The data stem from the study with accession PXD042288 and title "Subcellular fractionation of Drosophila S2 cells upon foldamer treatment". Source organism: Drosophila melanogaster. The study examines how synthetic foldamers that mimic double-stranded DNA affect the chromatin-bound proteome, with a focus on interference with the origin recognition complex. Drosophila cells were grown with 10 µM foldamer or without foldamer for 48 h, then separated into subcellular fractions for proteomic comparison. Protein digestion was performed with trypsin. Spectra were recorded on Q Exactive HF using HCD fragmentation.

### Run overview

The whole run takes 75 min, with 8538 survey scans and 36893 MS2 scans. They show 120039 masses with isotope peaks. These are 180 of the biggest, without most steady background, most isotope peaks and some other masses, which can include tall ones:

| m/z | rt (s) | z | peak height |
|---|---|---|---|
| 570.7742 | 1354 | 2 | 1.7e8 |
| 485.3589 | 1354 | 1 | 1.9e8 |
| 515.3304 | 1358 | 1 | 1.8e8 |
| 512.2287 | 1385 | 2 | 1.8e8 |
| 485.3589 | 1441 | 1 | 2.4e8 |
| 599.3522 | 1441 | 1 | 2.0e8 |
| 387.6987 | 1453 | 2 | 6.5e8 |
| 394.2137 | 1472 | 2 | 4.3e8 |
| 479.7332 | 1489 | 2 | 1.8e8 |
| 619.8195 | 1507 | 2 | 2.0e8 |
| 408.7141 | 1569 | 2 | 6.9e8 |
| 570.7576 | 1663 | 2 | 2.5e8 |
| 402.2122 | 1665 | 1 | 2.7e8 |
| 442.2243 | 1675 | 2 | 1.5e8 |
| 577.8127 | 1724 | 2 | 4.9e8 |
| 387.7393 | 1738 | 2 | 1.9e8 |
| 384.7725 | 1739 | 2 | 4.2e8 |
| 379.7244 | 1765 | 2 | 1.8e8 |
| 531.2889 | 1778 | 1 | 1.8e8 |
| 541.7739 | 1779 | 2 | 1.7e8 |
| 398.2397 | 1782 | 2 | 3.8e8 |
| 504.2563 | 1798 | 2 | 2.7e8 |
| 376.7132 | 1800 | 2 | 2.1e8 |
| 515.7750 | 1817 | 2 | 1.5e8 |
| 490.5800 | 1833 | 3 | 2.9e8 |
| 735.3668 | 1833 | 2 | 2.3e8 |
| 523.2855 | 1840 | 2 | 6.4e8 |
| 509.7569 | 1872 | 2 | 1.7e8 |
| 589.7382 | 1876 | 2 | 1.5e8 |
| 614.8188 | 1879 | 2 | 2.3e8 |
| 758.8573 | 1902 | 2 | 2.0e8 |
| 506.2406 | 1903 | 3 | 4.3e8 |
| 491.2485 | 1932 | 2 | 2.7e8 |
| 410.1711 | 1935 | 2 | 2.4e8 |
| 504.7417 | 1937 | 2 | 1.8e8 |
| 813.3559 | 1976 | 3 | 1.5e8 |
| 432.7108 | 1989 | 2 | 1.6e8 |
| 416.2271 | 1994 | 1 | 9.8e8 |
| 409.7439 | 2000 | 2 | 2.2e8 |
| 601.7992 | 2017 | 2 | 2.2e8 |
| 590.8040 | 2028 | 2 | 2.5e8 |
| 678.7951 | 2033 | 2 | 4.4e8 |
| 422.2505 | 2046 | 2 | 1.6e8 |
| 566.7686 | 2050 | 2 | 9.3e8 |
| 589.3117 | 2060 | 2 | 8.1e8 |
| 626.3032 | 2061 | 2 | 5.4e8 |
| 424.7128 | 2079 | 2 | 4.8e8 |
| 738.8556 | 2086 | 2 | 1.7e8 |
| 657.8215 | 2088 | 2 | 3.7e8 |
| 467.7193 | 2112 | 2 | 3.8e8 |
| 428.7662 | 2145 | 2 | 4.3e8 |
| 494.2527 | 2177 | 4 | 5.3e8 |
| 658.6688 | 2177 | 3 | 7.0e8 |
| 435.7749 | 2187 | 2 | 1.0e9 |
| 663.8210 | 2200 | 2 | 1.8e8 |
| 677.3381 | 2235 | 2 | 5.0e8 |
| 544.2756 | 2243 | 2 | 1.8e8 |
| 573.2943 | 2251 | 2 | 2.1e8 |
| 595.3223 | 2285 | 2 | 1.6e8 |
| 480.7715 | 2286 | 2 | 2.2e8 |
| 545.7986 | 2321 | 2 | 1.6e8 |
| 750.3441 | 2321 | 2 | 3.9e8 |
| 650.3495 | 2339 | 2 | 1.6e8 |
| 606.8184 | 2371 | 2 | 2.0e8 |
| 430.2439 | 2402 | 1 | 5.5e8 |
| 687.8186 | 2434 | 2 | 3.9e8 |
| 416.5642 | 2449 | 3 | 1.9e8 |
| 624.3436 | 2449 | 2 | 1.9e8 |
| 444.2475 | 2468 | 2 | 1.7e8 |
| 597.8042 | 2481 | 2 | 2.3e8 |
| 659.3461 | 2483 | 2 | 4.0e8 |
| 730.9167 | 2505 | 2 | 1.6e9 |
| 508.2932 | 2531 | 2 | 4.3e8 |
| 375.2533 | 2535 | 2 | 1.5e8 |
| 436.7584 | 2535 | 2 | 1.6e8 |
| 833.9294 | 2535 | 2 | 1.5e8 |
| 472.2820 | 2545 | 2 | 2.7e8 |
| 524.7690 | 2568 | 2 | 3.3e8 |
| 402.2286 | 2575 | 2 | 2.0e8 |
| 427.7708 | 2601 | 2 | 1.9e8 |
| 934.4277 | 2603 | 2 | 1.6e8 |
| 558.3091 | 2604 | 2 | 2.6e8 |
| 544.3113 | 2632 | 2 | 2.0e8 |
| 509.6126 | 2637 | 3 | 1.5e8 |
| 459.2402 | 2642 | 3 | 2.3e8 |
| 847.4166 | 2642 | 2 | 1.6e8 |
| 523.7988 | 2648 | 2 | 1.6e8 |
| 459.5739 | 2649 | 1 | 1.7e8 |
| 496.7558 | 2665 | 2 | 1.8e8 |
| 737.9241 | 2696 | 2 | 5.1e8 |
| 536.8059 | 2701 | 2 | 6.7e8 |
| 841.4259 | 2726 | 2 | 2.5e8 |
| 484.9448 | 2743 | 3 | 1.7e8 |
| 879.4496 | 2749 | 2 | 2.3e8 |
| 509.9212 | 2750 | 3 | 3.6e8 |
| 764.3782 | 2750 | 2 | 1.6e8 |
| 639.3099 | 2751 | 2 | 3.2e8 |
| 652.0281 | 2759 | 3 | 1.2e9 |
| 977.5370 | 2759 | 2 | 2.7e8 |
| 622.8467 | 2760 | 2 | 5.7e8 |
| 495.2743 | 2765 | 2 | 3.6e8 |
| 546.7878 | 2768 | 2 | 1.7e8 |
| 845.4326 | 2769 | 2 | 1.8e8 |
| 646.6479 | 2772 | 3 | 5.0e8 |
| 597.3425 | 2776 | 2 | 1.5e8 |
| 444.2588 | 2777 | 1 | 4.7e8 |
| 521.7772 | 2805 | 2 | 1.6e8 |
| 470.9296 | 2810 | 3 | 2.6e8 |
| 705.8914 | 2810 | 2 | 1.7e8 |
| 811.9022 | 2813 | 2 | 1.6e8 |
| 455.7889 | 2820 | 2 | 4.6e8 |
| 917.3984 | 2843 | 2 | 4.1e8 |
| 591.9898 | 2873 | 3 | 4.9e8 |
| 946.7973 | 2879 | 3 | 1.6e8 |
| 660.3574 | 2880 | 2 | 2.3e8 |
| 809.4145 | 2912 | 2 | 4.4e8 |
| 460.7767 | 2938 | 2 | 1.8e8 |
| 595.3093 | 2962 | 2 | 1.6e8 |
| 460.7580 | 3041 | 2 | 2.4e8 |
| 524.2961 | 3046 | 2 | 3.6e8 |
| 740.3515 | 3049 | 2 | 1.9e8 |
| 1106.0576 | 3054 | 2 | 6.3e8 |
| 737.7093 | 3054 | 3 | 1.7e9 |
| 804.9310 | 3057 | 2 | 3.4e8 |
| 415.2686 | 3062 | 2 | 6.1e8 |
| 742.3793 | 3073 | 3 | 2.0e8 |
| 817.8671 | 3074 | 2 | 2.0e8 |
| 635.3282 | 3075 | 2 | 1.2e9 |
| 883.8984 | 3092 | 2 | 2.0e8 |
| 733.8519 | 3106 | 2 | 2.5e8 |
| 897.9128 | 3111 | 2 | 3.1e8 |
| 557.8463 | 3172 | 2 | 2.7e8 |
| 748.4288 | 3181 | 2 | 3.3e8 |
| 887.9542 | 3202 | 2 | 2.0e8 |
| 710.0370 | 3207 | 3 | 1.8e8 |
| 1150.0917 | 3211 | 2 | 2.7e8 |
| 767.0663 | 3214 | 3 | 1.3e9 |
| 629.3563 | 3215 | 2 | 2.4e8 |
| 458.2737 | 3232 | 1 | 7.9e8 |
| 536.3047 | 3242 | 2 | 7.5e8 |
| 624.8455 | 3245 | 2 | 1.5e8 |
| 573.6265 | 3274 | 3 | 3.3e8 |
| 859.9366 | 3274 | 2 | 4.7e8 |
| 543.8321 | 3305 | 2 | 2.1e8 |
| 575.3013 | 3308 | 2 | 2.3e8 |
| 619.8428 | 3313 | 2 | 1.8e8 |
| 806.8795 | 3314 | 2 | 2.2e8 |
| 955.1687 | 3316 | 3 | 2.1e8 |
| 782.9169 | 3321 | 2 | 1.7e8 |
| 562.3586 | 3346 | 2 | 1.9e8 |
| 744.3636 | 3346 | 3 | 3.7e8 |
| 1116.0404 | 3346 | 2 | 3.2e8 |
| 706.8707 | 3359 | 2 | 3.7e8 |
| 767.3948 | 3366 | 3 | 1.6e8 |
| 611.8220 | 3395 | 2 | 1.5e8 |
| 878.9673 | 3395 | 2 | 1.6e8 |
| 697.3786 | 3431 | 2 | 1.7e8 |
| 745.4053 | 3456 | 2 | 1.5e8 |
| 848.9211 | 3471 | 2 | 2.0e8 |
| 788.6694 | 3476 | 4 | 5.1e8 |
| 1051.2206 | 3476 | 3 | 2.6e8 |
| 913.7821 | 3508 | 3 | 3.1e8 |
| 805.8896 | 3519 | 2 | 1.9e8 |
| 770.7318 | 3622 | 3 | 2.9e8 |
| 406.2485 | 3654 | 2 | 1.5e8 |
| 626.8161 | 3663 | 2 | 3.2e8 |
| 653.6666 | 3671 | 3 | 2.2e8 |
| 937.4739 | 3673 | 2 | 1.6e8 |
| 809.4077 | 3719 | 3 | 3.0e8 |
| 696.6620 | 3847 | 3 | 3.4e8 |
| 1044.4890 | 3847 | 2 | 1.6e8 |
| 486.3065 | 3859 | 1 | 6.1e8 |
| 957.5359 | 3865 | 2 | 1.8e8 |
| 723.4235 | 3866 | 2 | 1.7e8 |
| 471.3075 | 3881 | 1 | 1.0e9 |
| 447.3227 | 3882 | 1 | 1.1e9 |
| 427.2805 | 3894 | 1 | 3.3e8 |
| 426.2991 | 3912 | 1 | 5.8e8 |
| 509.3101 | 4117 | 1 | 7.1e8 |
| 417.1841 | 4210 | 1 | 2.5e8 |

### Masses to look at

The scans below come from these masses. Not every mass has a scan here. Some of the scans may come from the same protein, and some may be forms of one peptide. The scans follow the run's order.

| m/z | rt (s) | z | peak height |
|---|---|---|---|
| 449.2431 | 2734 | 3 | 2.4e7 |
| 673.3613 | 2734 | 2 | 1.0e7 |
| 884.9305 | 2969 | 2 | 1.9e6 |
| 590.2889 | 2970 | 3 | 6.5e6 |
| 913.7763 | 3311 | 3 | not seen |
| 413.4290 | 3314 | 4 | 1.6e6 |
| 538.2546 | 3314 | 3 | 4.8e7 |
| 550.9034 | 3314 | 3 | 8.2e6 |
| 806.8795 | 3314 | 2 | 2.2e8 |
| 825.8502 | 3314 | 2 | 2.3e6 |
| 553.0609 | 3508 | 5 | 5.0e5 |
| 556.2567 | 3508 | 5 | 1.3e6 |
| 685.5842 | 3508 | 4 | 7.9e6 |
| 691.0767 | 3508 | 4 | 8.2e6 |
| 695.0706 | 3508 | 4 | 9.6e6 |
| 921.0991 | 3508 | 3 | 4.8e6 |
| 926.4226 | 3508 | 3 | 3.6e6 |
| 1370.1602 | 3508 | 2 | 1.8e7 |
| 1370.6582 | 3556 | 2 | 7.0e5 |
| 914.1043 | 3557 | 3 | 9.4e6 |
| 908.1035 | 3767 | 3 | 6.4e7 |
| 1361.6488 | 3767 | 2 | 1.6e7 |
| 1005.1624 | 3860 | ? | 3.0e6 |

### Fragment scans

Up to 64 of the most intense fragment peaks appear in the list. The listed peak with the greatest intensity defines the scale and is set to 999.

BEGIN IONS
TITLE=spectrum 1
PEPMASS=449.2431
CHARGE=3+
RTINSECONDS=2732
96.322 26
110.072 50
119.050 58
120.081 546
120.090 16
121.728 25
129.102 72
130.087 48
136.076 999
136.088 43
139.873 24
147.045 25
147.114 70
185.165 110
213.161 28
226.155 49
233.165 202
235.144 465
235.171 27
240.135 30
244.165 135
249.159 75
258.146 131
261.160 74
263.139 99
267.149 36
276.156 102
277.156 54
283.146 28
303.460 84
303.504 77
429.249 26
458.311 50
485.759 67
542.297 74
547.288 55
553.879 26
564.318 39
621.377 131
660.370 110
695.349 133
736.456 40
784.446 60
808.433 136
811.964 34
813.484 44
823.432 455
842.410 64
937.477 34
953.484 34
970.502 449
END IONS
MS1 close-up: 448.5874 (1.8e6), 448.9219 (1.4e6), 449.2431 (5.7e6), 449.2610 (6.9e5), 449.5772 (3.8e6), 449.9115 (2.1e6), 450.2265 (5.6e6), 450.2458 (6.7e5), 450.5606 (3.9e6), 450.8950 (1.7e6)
First choice: YVIFYIRDEK
Estimated confidence: 0.99
Ion assignments:
  120.08 Imm-F
  129.10 y1-H2O
  130.09 y1-NH3
  136.08 Imm-Y
  147.11 y1
  185.17 int(VI-CO)
  213.16 int(VI)
  233.17 int(IF-CO)
  235.14 a2
  249.16 int(YI-CO)
  258.15 y2-H2O
  261.16 int(IF)
  263.14 b2
  276.16 y2
  277.16 int(YI)
  485.76 y7 2+
  542.30 y8 2+
  547.29 y4
  660.37 y5
  823.43 y6
  953.48 y7-NH3
  970.50 y7

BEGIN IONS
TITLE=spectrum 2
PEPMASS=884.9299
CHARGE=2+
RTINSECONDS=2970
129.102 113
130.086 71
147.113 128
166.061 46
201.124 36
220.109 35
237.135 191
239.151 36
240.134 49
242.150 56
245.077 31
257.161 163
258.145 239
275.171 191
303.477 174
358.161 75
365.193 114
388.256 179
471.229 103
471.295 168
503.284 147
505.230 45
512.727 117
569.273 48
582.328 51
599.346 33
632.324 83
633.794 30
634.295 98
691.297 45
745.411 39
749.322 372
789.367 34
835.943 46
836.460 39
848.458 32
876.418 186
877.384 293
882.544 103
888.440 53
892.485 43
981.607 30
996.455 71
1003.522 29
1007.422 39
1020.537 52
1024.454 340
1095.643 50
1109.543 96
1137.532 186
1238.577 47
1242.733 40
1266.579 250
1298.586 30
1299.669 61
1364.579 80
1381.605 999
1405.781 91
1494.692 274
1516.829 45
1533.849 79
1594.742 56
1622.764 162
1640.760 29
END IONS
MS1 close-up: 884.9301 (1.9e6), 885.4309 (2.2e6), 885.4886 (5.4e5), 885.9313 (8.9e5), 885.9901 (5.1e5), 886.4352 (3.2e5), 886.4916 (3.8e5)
First choice: RNAEYDQFLEDIQK
Estimated confidence: 0.99
Ion assignments:
  129.10 y1-H2O
  130.09 y1-NH3
  147.11 y1
  242.15 int(IQ)
  245.08 int(ED)
  257.16 y2-H2O
  258.15 y2-NH3
  275.17 y2
  358.16 int(LED)
  388.26 y3
  471.23 b4
  503.28 y4
  505.23 int(FLED)
  512.73 b8 2+
  569.27 b9 2+
  632.32 y5
  633.79 b10 2+
  634.30 b5
  691.30 b11 2+
  745.41 y6
  749.32 b6
  876.42 parent-NH3 2+
  877.38 b7
  892.49 y7
  996.46 a8
  1003.52 y8-NH3
  1007.42 b8-NH3
  1020.54 y8
  1024.45 b8
  1109.54 a9
  1137.53 b9
  1238.58 a10
  1266.58 b10
  1364.58 b11-NH3
  1381.61 b11
  1494.69 b12
  1594.74 y13-H2O
  1622.76 b13

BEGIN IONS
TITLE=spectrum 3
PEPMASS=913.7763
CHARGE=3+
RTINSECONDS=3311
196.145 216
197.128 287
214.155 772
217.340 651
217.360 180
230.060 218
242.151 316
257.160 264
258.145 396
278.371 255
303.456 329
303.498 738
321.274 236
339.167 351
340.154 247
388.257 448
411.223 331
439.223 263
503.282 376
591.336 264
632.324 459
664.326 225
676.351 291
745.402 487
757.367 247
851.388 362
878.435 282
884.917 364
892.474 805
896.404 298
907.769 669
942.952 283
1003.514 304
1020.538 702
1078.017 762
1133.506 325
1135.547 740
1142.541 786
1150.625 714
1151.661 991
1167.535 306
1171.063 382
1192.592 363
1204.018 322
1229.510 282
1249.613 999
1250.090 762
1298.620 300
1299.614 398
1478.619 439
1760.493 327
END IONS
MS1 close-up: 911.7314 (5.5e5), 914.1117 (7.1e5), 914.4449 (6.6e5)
Against scan 2, the neutral mass is about 970.46 Da heavier. Recurring here: scan 2's y3, y4, y5, y6, y7 and y8.
First choice: QIDVETVADRNAEYDQFLEDIQK
Estimated confidence: 0.99
Ion assignments:
  214.16 a2
  242.15 b2
  257.16 y2-H2O
  258.15 y2-NH3
  339.17 b3-H2O
  340.15 b3-NH3
  388.26 y3
  439.22 b4-NH3
  503.28 y4
  632.32 y5
  745.40 y6
  851.39 b15-H2O 2+
  884.92 y14 2+
  892.47 y7
  907.77 parent-H2O 3+
  1003.51 y8-NH3
  1020.54 y8
  1078.02 y18 2+
  1135.55 y9
  1142.54 y19 2+
  1167.54 b20-H2O 2+
  1298.62 y10
  1299.61 y10 isotope

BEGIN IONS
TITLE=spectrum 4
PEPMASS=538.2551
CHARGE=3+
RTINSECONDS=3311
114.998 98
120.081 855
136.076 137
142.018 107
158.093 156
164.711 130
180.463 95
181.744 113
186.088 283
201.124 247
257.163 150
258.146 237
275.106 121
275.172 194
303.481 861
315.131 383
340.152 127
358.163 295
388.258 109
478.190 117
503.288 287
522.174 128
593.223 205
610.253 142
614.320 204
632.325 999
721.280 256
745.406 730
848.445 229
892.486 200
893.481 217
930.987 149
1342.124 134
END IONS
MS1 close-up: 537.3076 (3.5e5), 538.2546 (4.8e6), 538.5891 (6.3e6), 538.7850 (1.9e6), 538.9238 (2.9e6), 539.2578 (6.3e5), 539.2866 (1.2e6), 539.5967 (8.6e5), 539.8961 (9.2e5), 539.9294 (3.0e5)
Compared with scan 2, this peptide measures about 156.10 Da lighter. Shared peaks include that scan's y2, y3, y4, y5, y6 and y7. Moved by the same mass: that scan's b4 to 315.13 (b3 here), b5 to 478.19 (b4 here), b6 to 593.22 (b5 here), b7 to 721.28 (b6 here).
First choice: NAEYDQFLEDIQK
Estimated confidence: 0.99
Ion assignments:
  120.08 Imm-F
  136.08 Imm-Y
  158.09 a2
  186.09 b2
  257.16 y2-H2O
  258.15 y2-NH3
  275.17 y2
  315.13 b3
  340.15 int(LED-H2O)
  358.16 int(LED)
  388.26 y3
  478.19 b4
  503.29 y4
  593.22 b5
  614.32 y5-H2O
  632.33 y5
  721.28 b6
  745.41 y6
  892.49 y7

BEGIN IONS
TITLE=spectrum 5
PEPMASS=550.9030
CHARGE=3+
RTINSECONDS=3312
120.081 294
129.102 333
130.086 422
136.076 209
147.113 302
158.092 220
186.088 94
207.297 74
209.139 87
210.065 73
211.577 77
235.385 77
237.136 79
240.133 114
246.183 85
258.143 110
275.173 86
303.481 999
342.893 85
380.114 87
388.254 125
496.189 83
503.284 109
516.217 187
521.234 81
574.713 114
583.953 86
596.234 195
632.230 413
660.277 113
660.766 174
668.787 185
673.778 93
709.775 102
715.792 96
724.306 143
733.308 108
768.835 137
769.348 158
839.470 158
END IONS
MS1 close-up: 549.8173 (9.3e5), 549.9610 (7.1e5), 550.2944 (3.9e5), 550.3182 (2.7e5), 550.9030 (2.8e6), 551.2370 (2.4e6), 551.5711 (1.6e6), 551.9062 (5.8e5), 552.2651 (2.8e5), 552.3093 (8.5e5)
Compared with scan 4, this peptide measures about 37.94 Da heavier. Recurring here: that scan's b2, y2, y3 and y4.
First choice: NAEYDQFLEDIQK with a calcium ion in place of two protons (+37.947 Da) (unlocalised)
Estimated confidence: 0.90
Ion assignments:
  120.08 Imm-F
  129.10 y1-H2O
  130.09 y1-NH3
  136.08 Imm-Y
  147.11 y1
  158.09 a2
  186.09 b2
  258.14 y2-NH3
  275.17 y2
  388.25 y3
  503.28 y4
  660.28 y10-NH3 2+
  668.79 y10 2+
  724.31 y11-H2O 2+
  733.31 y11 2+
  768.84 y12 2+

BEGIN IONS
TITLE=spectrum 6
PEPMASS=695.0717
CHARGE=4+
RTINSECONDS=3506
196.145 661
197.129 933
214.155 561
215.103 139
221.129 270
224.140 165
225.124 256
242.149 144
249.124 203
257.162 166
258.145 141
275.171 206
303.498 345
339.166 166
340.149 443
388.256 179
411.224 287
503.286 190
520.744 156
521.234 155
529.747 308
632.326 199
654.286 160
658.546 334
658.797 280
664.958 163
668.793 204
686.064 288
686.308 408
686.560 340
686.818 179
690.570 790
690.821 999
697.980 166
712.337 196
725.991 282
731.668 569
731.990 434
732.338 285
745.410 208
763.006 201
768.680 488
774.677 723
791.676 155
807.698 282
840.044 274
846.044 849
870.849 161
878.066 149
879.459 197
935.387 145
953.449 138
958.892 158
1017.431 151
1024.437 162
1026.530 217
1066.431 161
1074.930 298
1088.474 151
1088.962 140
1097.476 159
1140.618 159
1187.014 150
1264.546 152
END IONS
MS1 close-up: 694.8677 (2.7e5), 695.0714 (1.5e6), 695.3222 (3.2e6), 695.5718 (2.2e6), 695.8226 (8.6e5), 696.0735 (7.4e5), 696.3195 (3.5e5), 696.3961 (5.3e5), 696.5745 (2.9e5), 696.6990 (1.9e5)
Relative to scan 3, this peptide measures about 37.95 Da heavier. Recurring here: scan 3's b2, y3, y4, y5 and y6.
First choice: QIDVETVADRNAEYDQFLEDIQK plus a calcium ion in place of two protons (+37.947 Da), site not determined
Estimated confidence: 0.90
Ion assignments:
  214.16 a2
  215.10 int(DV)
  224.14 b2-H2O
  225.12 b2-NH3
  242.15 b2
  257.16 y2-H2O
  258.15 y2-NH3
  275.17 y2
  339.17 b3-H2O
  340.15 b3-NH3
  388.26 y3
  503.29 y4
  632.33 y5
  664.96 y16 3+
  668.79 y10 2+
  690.57 parent-H2O 4+
  690.82 parent-NH3 4+
  697.98 y17 3+
  712.34 b13-H2O 2+
  731.67 y18 3+
  745.41 y6
  774.68 y19 3+
  807.70 y20 3+
  846.04 y21 3+
  870.85 b15-NH3 2+
  953.45 b9-H2O
  1088.47 y18-NH3 2+
  1187.01 b20-NH3 2+

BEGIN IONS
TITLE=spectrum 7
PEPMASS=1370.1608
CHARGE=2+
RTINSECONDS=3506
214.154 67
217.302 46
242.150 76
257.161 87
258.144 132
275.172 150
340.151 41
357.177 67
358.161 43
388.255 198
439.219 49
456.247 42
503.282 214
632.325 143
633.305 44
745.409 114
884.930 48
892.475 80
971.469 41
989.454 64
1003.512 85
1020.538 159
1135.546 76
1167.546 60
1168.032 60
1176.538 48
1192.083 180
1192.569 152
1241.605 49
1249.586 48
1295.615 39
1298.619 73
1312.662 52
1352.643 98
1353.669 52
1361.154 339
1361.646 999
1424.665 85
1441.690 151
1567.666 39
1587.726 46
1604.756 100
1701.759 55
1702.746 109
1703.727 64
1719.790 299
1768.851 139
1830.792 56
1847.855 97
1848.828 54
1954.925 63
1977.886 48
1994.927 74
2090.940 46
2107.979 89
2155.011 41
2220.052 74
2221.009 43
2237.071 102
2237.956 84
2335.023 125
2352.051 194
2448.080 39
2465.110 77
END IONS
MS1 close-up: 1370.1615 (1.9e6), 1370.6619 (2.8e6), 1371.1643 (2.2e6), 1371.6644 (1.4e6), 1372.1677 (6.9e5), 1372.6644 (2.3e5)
Same neutral mass as scan 3, at another charge, but 3 min later. Shared peaks include that scan's y4, y5, y6, y7, y8, y9, y10 and y14 2+.
First choice: QIDVETVADRNAEYDQFLEDIQK
Estimated confidence: 0.99
Ion assignments:
  214.15 a2
  242.15 b2
  257.16 y2-H2O
  258.14 y2-NH3
  275.17 y2
  340.15 b3-NH3
  357.18 b3
  358.16 int(LED)
  388.26 y3
  439.22 b4-NH3
  456.25 b4
  503.28 y4
  632.33 y5
  745.41 y6
  884.93 y14 2+
  892.48 y7
  971.47 b9
  989.45 b17-NH3 2+
  1003.51 y8-NH3
  1020.54 y8
  1135.55 y9
  1167.55 b20-H2O 2+
  1168.03 b20-NH3 2+
  1176.54 b20 2+
  1192.08 y20 2+
  1241.61 b11
  1249.59 y21 2+
  1295.62 b12-NH3
  1298.62 y10
  1312.66 b12
  1361.15 parent-H2O 2+
  1361.65 parent-NH3 2+
  1424.67 b13-NH3
  1441.69 b13
  1587.73 b14-NH3
  1604.76 b14
  1701.76 b15-H2O
  1702.75 b15-NH3
  1719.79 b15
  1768.85 y14
  1830.79 b16-NH3
  1847.86 b16
  1954.93 y16
  1977.89 b17-NH3
  1994.93 b17
  2090.94 b18-NH3
  2107.98 b18
  2155.01 y18
  2237.07 b19
  2335.02 b20-NH3
  2352.05 b20
  2448.08 b21-NH3
  2465.11 b21

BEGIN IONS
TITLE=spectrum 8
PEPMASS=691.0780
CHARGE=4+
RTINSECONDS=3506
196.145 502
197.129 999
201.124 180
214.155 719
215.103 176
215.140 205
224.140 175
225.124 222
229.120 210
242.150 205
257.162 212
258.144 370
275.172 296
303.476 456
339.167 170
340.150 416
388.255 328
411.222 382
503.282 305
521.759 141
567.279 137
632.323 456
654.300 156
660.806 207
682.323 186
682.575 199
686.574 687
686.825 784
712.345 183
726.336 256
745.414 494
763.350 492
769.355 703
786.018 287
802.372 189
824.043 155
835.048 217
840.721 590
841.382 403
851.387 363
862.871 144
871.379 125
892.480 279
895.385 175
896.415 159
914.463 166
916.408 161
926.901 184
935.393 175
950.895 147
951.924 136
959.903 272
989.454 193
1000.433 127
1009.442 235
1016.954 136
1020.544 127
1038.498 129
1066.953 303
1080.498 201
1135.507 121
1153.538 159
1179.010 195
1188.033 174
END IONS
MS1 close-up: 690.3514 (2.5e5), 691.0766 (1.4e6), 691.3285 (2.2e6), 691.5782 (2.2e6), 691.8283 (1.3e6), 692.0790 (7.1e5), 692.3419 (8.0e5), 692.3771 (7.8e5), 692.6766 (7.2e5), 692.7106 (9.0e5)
Against scan 3, the neutral mass is about 21.98 Da heavier. The peaks in common include scan 3's b2, y3, y4, y5, y6, y7 and y8. Shifted by that mass, divided by the ion's charge: that scan's y19 2+ to 1153.54.
First choice: QIDVETVADRNAEYDQFLEDIQK and a sodium ion in place of a proton (+21.982 Da), position not fixed by the fragments
Estimated confidence: 0.90
Ion assignments:
  201.12 int(TV)
  214.16 a2
  215.10 int(DV)
  224.14 b2-H2O
  225.12 b2-NH3
  229.12 int(ID)
  242.15 b2
  257.16 y2-H2O
  258.14 y2-NH3
  275.17 y2
  339.17 b3-H2O
  340.15 b3-NH3
  388.26 y3
  503.28 y4
  567.28 b5-H2O
  632.32 y5
  660.81 y10 2+
  686.57 parent-H2O 4+
  686.83 parent-NH3 4+
  712.35 b13-H2O 2+
  726.34 y18 3+
  745.41 y6
  769.36 y19 3+
  802.37 y20 3+
  840.72 y21 3+
  862.87 b15-NH3 2+
  871.38 b15 2+
  892.48 y7
  926.90 b16-NH3 2+
  1000.43 b17-NH3 2+
  1020.54 y8
  1038.50 y17 2+
  1080.50 y18-NH3 2+
  1153.54 y19 2+
  1179.01 b20-NH3 2+

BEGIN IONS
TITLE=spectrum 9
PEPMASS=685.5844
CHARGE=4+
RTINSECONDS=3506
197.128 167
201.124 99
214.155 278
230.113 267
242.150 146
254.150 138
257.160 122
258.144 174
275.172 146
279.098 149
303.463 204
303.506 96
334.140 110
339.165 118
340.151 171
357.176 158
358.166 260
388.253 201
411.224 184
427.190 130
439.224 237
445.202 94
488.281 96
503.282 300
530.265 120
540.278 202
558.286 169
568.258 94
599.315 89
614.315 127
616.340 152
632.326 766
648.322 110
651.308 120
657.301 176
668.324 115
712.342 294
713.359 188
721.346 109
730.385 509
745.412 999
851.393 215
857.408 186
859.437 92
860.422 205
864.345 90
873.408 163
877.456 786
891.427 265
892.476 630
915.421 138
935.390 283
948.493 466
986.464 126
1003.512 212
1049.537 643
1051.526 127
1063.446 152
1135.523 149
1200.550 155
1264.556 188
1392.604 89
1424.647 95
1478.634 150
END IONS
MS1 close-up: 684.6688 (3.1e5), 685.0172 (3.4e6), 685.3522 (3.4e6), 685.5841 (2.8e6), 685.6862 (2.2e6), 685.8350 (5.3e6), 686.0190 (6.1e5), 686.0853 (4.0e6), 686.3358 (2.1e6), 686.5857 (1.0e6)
The same neutral mass as scan 3, in a different charge state, but 3 min later. Shared peaks include scan 3's b2, y3, y4, y5, y6 and y7.
First choice: QIDVETVADRNAEYDQFLEDIQK
Estimated confidence: 0.90
Ion assignments:
  201.12 int(TV)
  214.16 a2
  242.15 b2
  257.16 y2-H2O
  258.14 y2-NH3
  275.17 y2
  279.10 int(YD)
  339.17 b3-H2O
  340.15 b3-NH3
  357.18 b3
  388.25 y3
  439.22 b4-NH3
  503.28 y4
  568.26 b5-NH3
  614.32 y5-H2O
  632.33 y5
  648.32 b12-NH3 2+
  668.32 b6-H2O
  712.34 b13-H2O 2+
  721.35 b13 2+
  745.41 y6
  851.39 b15-H2O 2+
  892.48 y7
  915.42 b16-H2O 2+
  1003.51 y8-NH3
  1424.65 b13-NH3
Another precursor seems to contribute: TQQSIFEGITAFNQNNLK/3 at m/z 685.02, with b2 230.11, b4 445.20, y4 488.28, b5 558.29, y5 616.34, y6 730.39, y7 877.46, y8 948.49, y9 1049.54

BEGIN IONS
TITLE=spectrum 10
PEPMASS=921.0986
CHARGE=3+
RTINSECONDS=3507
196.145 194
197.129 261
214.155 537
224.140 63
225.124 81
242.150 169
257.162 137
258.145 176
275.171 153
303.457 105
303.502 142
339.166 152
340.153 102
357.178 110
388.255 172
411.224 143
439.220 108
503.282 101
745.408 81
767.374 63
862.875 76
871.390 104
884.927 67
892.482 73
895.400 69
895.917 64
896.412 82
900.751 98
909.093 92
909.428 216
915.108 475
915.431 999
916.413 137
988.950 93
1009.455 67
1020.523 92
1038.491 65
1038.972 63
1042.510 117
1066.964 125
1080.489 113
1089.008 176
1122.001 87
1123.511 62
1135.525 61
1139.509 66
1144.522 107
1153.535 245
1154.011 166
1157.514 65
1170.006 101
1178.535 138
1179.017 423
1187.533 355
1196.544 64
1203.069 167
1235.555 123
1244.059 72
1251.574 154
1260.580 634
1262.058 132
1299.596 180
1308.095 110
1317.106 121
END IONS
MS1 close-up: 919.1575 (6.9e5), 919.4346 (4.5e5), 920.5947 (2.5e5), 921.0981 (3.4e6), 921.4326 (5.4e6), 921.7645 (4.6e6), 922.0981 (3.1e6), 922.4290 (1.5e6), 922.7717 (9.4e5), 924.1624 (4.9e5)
The same neutral mass as scan 8, in a different charge state and at about the same time. A modification may sit on another residue here, which would move the fragments between the two sites. Shared peaks include that scan's y2, y3, y4, y6, y7, y8, y17 2+ and y19 2+.
First choice: QIDVETVADRNAEYDQFLEDIQK with a sodium ion in place of a proton (+21.982 Da) (unlocalised)
Estimated confidence: 0.90
Ion assignments:
  214.16 a2
  224.14 b2-H2O
  225.12 b2-NH3
  242.15 b2
  257.16 y2-H2O
  258.15 y2-NH3
  275.17 y2
  339.17 b3-H2O
  340.15 b3-NH3
  357.18 b3
  388.26 y3
  439.22 b4-NH3
  503.28 y4
  745.41 y6
  862.88 b15-NH3 2+
  871.39 b15 2+
  884.93 y14 2+
  892.48 y7
  915.11 parent-H2O 3+
  915.43 parent-NH3 3+
  988.95 y16 2+
  1020.52 y8
  1038.49 y17 2+
  1080.49 y18-NH3 2+
  1089.01 y18 2+
  1144.52 y19-H2O 2+
  1153.54 y19 2+
  1178.54 b20-H2O 2+
  1179.02 b20-NH3 2+
  1187.53 b20 2+
  1203.07 y20 2+
  1235.56 b21-NH3 2+
  1244.06 b21 2+
  1251.57 y21-H2O 2+
  1260.58 y21 2+
  1299.60 b22-NH3 2+
  1308.10 b22 2+
  1317.11 y22 2+

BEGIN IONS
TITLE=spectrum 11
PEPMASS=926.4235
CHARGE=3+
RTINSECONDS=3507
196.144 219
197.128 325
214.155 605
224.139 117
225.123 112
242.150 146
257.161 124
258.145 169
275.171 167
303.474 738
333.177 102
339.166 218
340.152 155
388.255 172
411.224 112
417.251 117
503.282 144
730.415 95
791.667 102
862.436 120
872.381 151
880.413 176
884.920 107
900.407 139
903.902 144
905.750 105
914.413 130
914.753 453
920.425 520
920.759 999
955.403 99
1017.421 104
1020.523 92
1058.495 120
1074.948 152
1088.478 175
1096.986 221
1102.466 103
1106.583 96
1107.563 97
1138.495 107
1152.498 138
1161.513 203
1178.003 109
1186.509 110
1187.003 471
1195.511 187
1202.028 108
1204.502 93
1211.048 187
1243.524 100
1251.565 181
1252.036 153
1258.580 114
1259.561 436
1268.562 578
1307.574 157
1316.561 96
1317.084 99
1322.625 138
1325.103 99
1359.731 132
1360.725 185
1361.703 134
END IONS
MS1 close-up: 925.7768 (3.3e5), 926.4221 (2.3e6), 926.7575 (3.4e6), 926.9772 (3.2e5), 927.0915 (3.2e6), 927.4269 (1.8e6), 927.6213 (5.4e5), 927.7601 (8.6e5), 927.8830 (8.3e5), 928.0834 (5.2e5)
First choice: QIDVETVADRNAEYDQFLEDIQK with a calcium ion in place of two protons (+37.947 Da) (unlocalised)
Estimated confidence: 0.40
Ion assignments:
  214.16 a2
  224.14 b2-H2O
  225.12 b2-NH3
  242.15 b2
  257.16 y2-H2O
  258.15 y2-NH3
  275.17 y2
  339.17 b3-H2O
  340.15 b3-NH3
  388.26 y3
  503.28 y4
  903.90 y14 2+
  920.43 parent-H2O 3+
  920.76 parent-H2O 3+ isotope
  1088.48 y18-NH3 2+
  1096.99 y18 2+
  1152.50 y19-H2O 2+
  1161.51 y19 2+
  1186.51 b20-H2O 2+
  1187.00 b20-NH3 2+
  1195.51 b20 2+
  1211.05 y20 2+
  1259.56 y21-H2O 2+
  1268.56 y21 2+
  1307.57 b22-NH3 2+
  1325.10 y22 2+

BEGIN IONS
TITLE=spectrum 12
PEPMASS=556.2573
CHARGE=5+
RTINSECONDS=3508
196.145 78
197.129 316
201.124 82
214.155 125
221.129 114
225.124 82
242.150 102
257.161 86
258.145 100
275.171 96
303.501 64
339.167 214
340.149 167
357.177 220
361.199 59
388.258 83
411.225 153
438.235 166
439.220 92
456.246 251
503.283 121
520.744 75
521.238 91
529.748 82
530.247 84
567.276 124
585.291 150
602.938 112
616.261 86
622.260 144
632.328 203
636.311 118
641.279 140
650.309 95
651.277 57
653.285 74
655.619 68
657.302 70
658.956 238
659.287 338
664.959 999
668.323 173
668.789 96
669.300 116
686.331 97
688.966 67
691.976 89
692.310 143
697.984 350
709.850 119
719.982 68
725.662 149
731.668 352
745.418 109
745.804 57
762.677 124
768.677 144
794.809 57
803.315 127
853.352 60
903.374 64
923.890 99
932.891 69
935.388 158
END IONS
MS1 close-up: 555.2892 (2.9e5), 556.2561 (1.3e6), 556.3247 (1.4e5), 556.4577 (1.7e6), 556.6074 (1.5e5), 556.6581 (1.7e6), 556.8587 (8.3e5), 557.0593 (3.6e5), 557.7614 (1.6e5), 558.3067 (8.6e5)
The same neutral mass as scan 6, in a different charge state and at about the same time. Shared peaks include that scan's y3, y4, y5, y6, y10 2+, y16 3+, y17 3+ and y18 3+.
First choice: QIDVETVADRNAEYDQFLEDIQK, carrying a calcium ion in place of two protons (+37.947 Da) at an undetermined site
Estimated confidence: 0.90
Ion assignments:
  201.12 int(TV)
  214.16 a2
  225.12 b2-NH3
  242.15 b2
  257.16 y2-H2O
  258.15 y2-NH3
  275.17 y2
  339.17 b3-H2O
  340.15 b3-NH3
  357.18 b3
  388.26 y3
  438.24 b4-H2O
  439.22 b4-NH3
  456.25 b4
  503.28 y4
  567.28 b5-H2O
  585.29 b5
  602.94 y14 3+
  632.33 y5
  641.28 y15 3+
  664.96 y16 3+
  668.32 b6-H2O
  668.79 y10 2+
  669.30 b6-NH3
  686.33 b6
  697.98 y17 3+
  731.67 y18 3+
  745.42 y6

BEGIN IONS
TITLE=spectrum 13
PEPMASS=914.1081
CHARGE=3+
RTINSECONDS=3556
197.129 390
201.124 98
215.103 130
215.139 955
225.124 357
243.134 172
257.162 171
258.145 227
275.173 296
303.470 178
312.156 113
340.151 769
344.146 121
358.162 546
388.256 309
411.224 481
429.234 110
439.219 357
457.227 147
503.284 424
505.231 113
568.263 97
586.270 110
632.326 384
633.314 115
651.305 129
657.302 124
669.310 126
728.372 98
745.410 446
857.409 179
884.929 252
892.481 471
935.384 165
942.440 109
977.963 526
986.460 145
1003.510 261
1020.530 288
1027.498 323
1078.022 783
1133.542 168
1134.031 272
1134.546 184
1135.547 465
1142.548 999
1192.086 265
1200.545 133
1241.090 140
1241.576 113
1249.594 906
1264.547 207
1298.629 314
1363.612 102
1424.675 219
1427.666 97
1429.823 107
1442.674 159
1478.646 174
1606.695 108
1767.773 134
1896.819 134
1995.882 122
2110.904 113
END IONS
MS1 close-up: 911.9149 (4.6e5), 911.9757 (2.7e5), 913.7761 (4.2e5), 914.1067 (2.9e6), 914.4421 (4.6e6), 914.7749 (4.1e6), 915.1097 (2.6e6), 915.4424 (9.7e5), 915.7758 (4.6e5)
Against scan 9, this peptide measures about 0.99 Da heavier. The peaks in common include scan 9's y2, y3, y4, y5, y6 and y7. Shifted by that mass: that scan's b3 to 358.16.
First choice: Q(deam)IDVETVADRNAEYDQFLEDIQK
Estimated confidence: 0.99
Ion assignments:
  201.12 int(TV)
  215.10 int(DV)
  215.14 a2
  225.12 b2-H2O
  243.13 b2
  257.16 y2-H2O
  258.15 y2-NH3
  275.17 y2
  340.15 b3-H2O
  344.15 int(DVE)
  358.16 b3
  388.26 y3
  429.23 a4
  439.22 b4-H2O
  457.23 b4
  503.28 y4
  505.23 int(FLED)
  568.26 b5-H2O
  586.27 b5
  632.33 y5
  669.31 b6-H2O
  728.37 y6-NH3
  745.41 y6
  884.93 y14 2+
  892.48 y7
  942.44 y15 2+
  977.96 y16 2+
  1003.51 y8-NH3
  1020.53 y8
  1027.50 y17 2+
  1078.02 y18 2+
  1133.54 y19-H2O 2+
  1134.03 y19-NH3 2+
  1135.55 y9
  1142.55 y19 2+
  1192.09 y20 2+
  1241.09 y21-NH3 2+
  1249.59 y21 2+
  1298.63 y10
  1424.68 b13-H2O
  1427.67 y11
  1442.67 b13
  1995.88 b17

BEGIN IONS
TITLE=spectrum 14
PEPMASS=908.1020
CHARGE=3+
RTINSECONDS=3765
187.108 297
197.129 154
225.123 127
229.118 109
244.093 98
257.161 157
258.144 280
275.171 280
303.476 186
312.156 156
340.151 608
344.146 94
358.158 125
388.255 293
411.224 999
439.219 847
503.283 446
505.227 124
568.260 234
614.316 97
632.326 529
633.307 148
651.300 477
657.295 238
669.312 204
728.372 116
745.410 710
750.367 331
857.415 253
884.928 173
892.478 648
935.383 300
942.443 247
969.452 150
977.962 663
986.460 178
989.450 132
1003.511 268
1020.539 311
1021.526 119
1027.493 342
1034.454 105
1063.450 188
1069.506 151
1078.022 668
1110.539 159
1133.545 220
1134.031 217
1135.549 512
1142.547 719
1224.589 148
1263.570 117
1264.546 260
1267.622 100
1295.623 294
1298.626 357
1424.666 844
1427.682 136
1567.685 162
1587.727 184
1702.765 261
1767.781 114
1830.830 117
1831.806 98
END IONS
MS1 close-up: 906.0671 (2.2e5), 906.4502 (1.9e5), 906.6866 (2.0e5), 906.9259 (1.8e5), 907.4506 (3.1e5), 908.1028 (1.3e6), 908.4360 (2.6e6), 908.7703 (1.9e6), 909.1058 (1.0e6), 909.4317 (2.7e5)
Relative to scan 7, this peptide measures about 17.02 Da lighter. Recurring here: scan 7's y3, y4, y5, y6, y7, y8, y10 and y14 2+. Shifted by that mass: scan 7's b2 to 225.12, b3 to 340.15, b4 to 439.22, b11 to 1224.59, b12 to 1295.62.
First choice: (pyro)-QIDVETVADRNAEYDQFLEDIQK
Estimated confidence: 0.99
Ion assignments:
  197.13 a2
  225.12 b2
  229.12 int(ID)
  244.09 int(DQ)
  257.16 y2-H2O
  258.14 y2-NH3
  275.17 y2
  312.16 a3
  340.15 b3
  344.15 int(DVE)
  358.16 int(LED)
  388.26 y3
  411.22 a4
  439.22 b4
  503.28 y4
  505.23 int(FLED)
  568.26 b5
  614.32 y5-H2O
  632.33 y5
  651.30 b6-H2O
  669.31 b6
  745.41 y6
  750.37 b7-H2O
  884.93 y14 2+
  892.48 y7
  942.44 y15 2+
  969.45 y16-NH3 2+
  977.96 y16 2+
  989.45 b17 2+
  1003.51 y8-NH3
  1020.54 y8
  1027.49 y17 2+
  1069.51 y18-NH3 2+
  1078.02 y18 2+
  1110.54 b10
  1133.55 y19-H2O 2+
  1134.03 y19-NH3 2+
  1142.55 y19 2+
  1224.59 b11
  1267.62 a12
  1295.62 b12
  1298.63 y10
  1424.67 b13
  1427.68 y11
  1587.73 b14
  1702.77 b15
  1830.83 b16

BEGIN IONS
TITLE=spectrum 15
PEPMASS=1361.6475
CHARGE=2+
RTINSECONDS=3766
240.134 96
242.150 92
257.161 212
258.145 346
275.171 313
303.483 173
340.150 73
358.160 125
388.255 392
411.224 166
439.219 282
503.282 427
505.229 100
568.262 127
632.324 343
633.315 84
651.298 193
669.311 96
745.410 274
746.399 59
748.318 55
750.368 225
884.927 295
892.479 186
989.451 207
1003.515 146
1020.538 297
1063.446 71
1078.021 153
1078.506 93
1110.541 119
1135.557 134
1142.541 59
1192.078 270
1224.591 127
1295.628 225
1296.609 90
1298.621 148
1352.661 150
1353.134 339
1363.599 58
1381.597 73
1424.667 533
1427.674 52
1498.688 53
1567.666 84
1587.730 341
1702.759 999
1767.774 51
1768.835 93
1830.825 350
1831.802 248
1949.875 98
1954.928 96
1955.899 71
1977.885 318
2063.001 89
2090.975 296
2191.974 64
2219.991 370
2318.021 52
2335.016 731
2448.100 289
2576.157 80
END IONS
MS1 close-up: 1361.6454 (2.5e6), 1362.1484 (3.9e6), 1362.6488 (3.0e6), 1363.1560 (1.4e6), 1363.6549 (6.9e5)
Same neutral mass as scan 14, at another charge and at about the same time. Shared peaks include scan 14's y6, y7, y8, y10, y11, y14 2+, y18 2+ and y19 2+.
First choice: (pyro)-QIDVETVADRNAEYDQFLEDIQK
Estimated confidence: 0.99
Ion assignments:
  242.15 int(IQ)
  257.16 y2-H2O
  258.15 y2-NH3
  275.17 y2
  340.15 b3
  358.16 int(LED)
  388.26 y3
  411.22 a4
  439.22 b4
  503.28 y4
  505.23 int(FLED)
  568.26 b5
  632.32 y5
  651.30 b6-H2O
  669.31 b6
  745.41 y6
  750.37 b7-H2O
  884.93 y14 2+
  892.48 y7
  989.45 b17 2+
  1003.52 y8-NH3
  1020.54 y8
  1078.02 y18 2+
  1110.54 b10
  1135.56 y9
  1142.54 y19 2+
  1192.08 y20 2+
  1224.59 b11
  1295.63 b12
  1298.62 y10
  1352.66 parent-H2O 2+
  1353.13 parent-NH3 2+
  1424.67 b13
  1427.67 y11
  1498.69 y12
  1587.73 b14
  1702.76 b15
  1768.84 y14
  1830.83 b16
  1954.93 y16
  1977.89 b17
  2090.98 b18
  2219.99 b19
  2318.02 b20-NH3
  2335.02 b20
  2448.10 b21
  2576.16 b22

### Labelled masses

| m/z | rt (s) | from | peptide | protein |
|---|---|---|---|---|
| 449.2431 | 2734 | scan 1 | YVIFYIRDEK | tsr |
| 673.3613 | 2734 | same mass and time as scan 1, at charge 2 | YVIFYIRDEK | tsr |
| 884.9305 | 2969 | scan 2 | RNAEYDQFLEDIQK | tsr |
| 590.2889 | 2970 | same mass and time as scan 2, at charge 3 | RNAEYDQFLEDIQK | tsr |
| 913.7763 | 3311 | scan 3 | QIDVETVADRNAEYDQFLEDIQK | tsr |
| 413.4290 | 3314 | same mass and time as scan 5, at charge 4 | NAEYDQFLEDIQK with a calcium ion in place of two protons (+37.947 Da); the site is not settled | tsr |
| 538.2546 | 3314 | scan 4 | NAEYDQFLEDIQK | tsr |
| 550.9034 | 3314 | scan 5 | NAEYDQFLEDIQK, carrying a calcium ion in place of two protons (+37.947 Da) at an undetermined site | tsr |
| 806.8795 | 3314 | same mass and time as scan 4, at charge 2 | NAEYDQFLEDIQK | tsr |
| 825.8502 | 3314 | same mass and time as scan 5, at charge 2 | NAEYDQFLEDIQK, carrying a calcium ion in place of two protons (+37.947 Da) at an undetermined site | tsr |
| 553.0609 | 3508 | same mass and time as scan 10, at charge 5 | QIDVETVADRNAEYDQFLEDIQK plus a sodium ion in place of a proton (+21.982 Da), site not determined | tsr |
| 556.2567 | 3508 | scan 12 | QIDVETVADRNAEYDQFLEDIQK + a calcium ion in place of two protons (+37.947 Da) (site open) | tsr |
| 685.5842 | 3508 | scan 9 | QIDVETVADRNAEYDQFLEDIQK | tsr |
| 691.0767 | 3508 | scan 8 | QIDVETVADRNAEYDQFLEDIQK, carrying a sodium ion in place of a proton (+21.982 Da) at an undetermined site | tsr |
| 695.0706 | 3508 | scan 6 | QIDVETVADRNAEYDQFLEDIQK, carrying a calcium ion in place of two protons (+37.947 Da) at an undetermined site | tsr |
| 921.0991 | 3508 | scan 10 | QIDVETVADRNAEYDQFLEDIQK and a sodium ion in place of a proton (+21.982 Da), position not fixed by the fragments | tsr |
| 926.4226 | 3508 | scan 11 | QIDVETVADRNAEYDQFLEDIQK + a calcium ion in place of two protons (+37.947 Da) (site open) (only a guess) | tsr, if the peptide is right |
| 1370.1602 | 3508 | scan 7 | QIDVETVADRNAEYDQFLEDIQK | tsr |
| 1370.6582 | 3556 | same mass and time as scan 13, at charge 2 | Q(deam)IDVETVADRNAEYDQFLEDIQK | tsr |
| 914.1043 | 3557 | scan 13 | Q(deam)IDVETVADRNAEYDQFLEDIQK | tsr |
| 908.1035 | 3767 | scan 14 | (pyro)-QIDVETVADRNAEYDQFLEDIQK | tsr |
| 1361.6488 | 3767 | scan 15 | (pyro)-QIDVETVADRNAEYDQFLEDIQK | tsr |
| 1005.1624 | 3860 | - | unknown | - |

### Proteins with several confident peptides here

- Scans 1, 2, 3, 4, 5, 6, 7, 8, 9, 10, 12, 13, 14 and 15: 4 peptides of Cofilin/actin-depolymerizing factor homolog (tsr, P45594). These scans cover residues 26-58 of its 148 residues. Scan 11 may belong here too.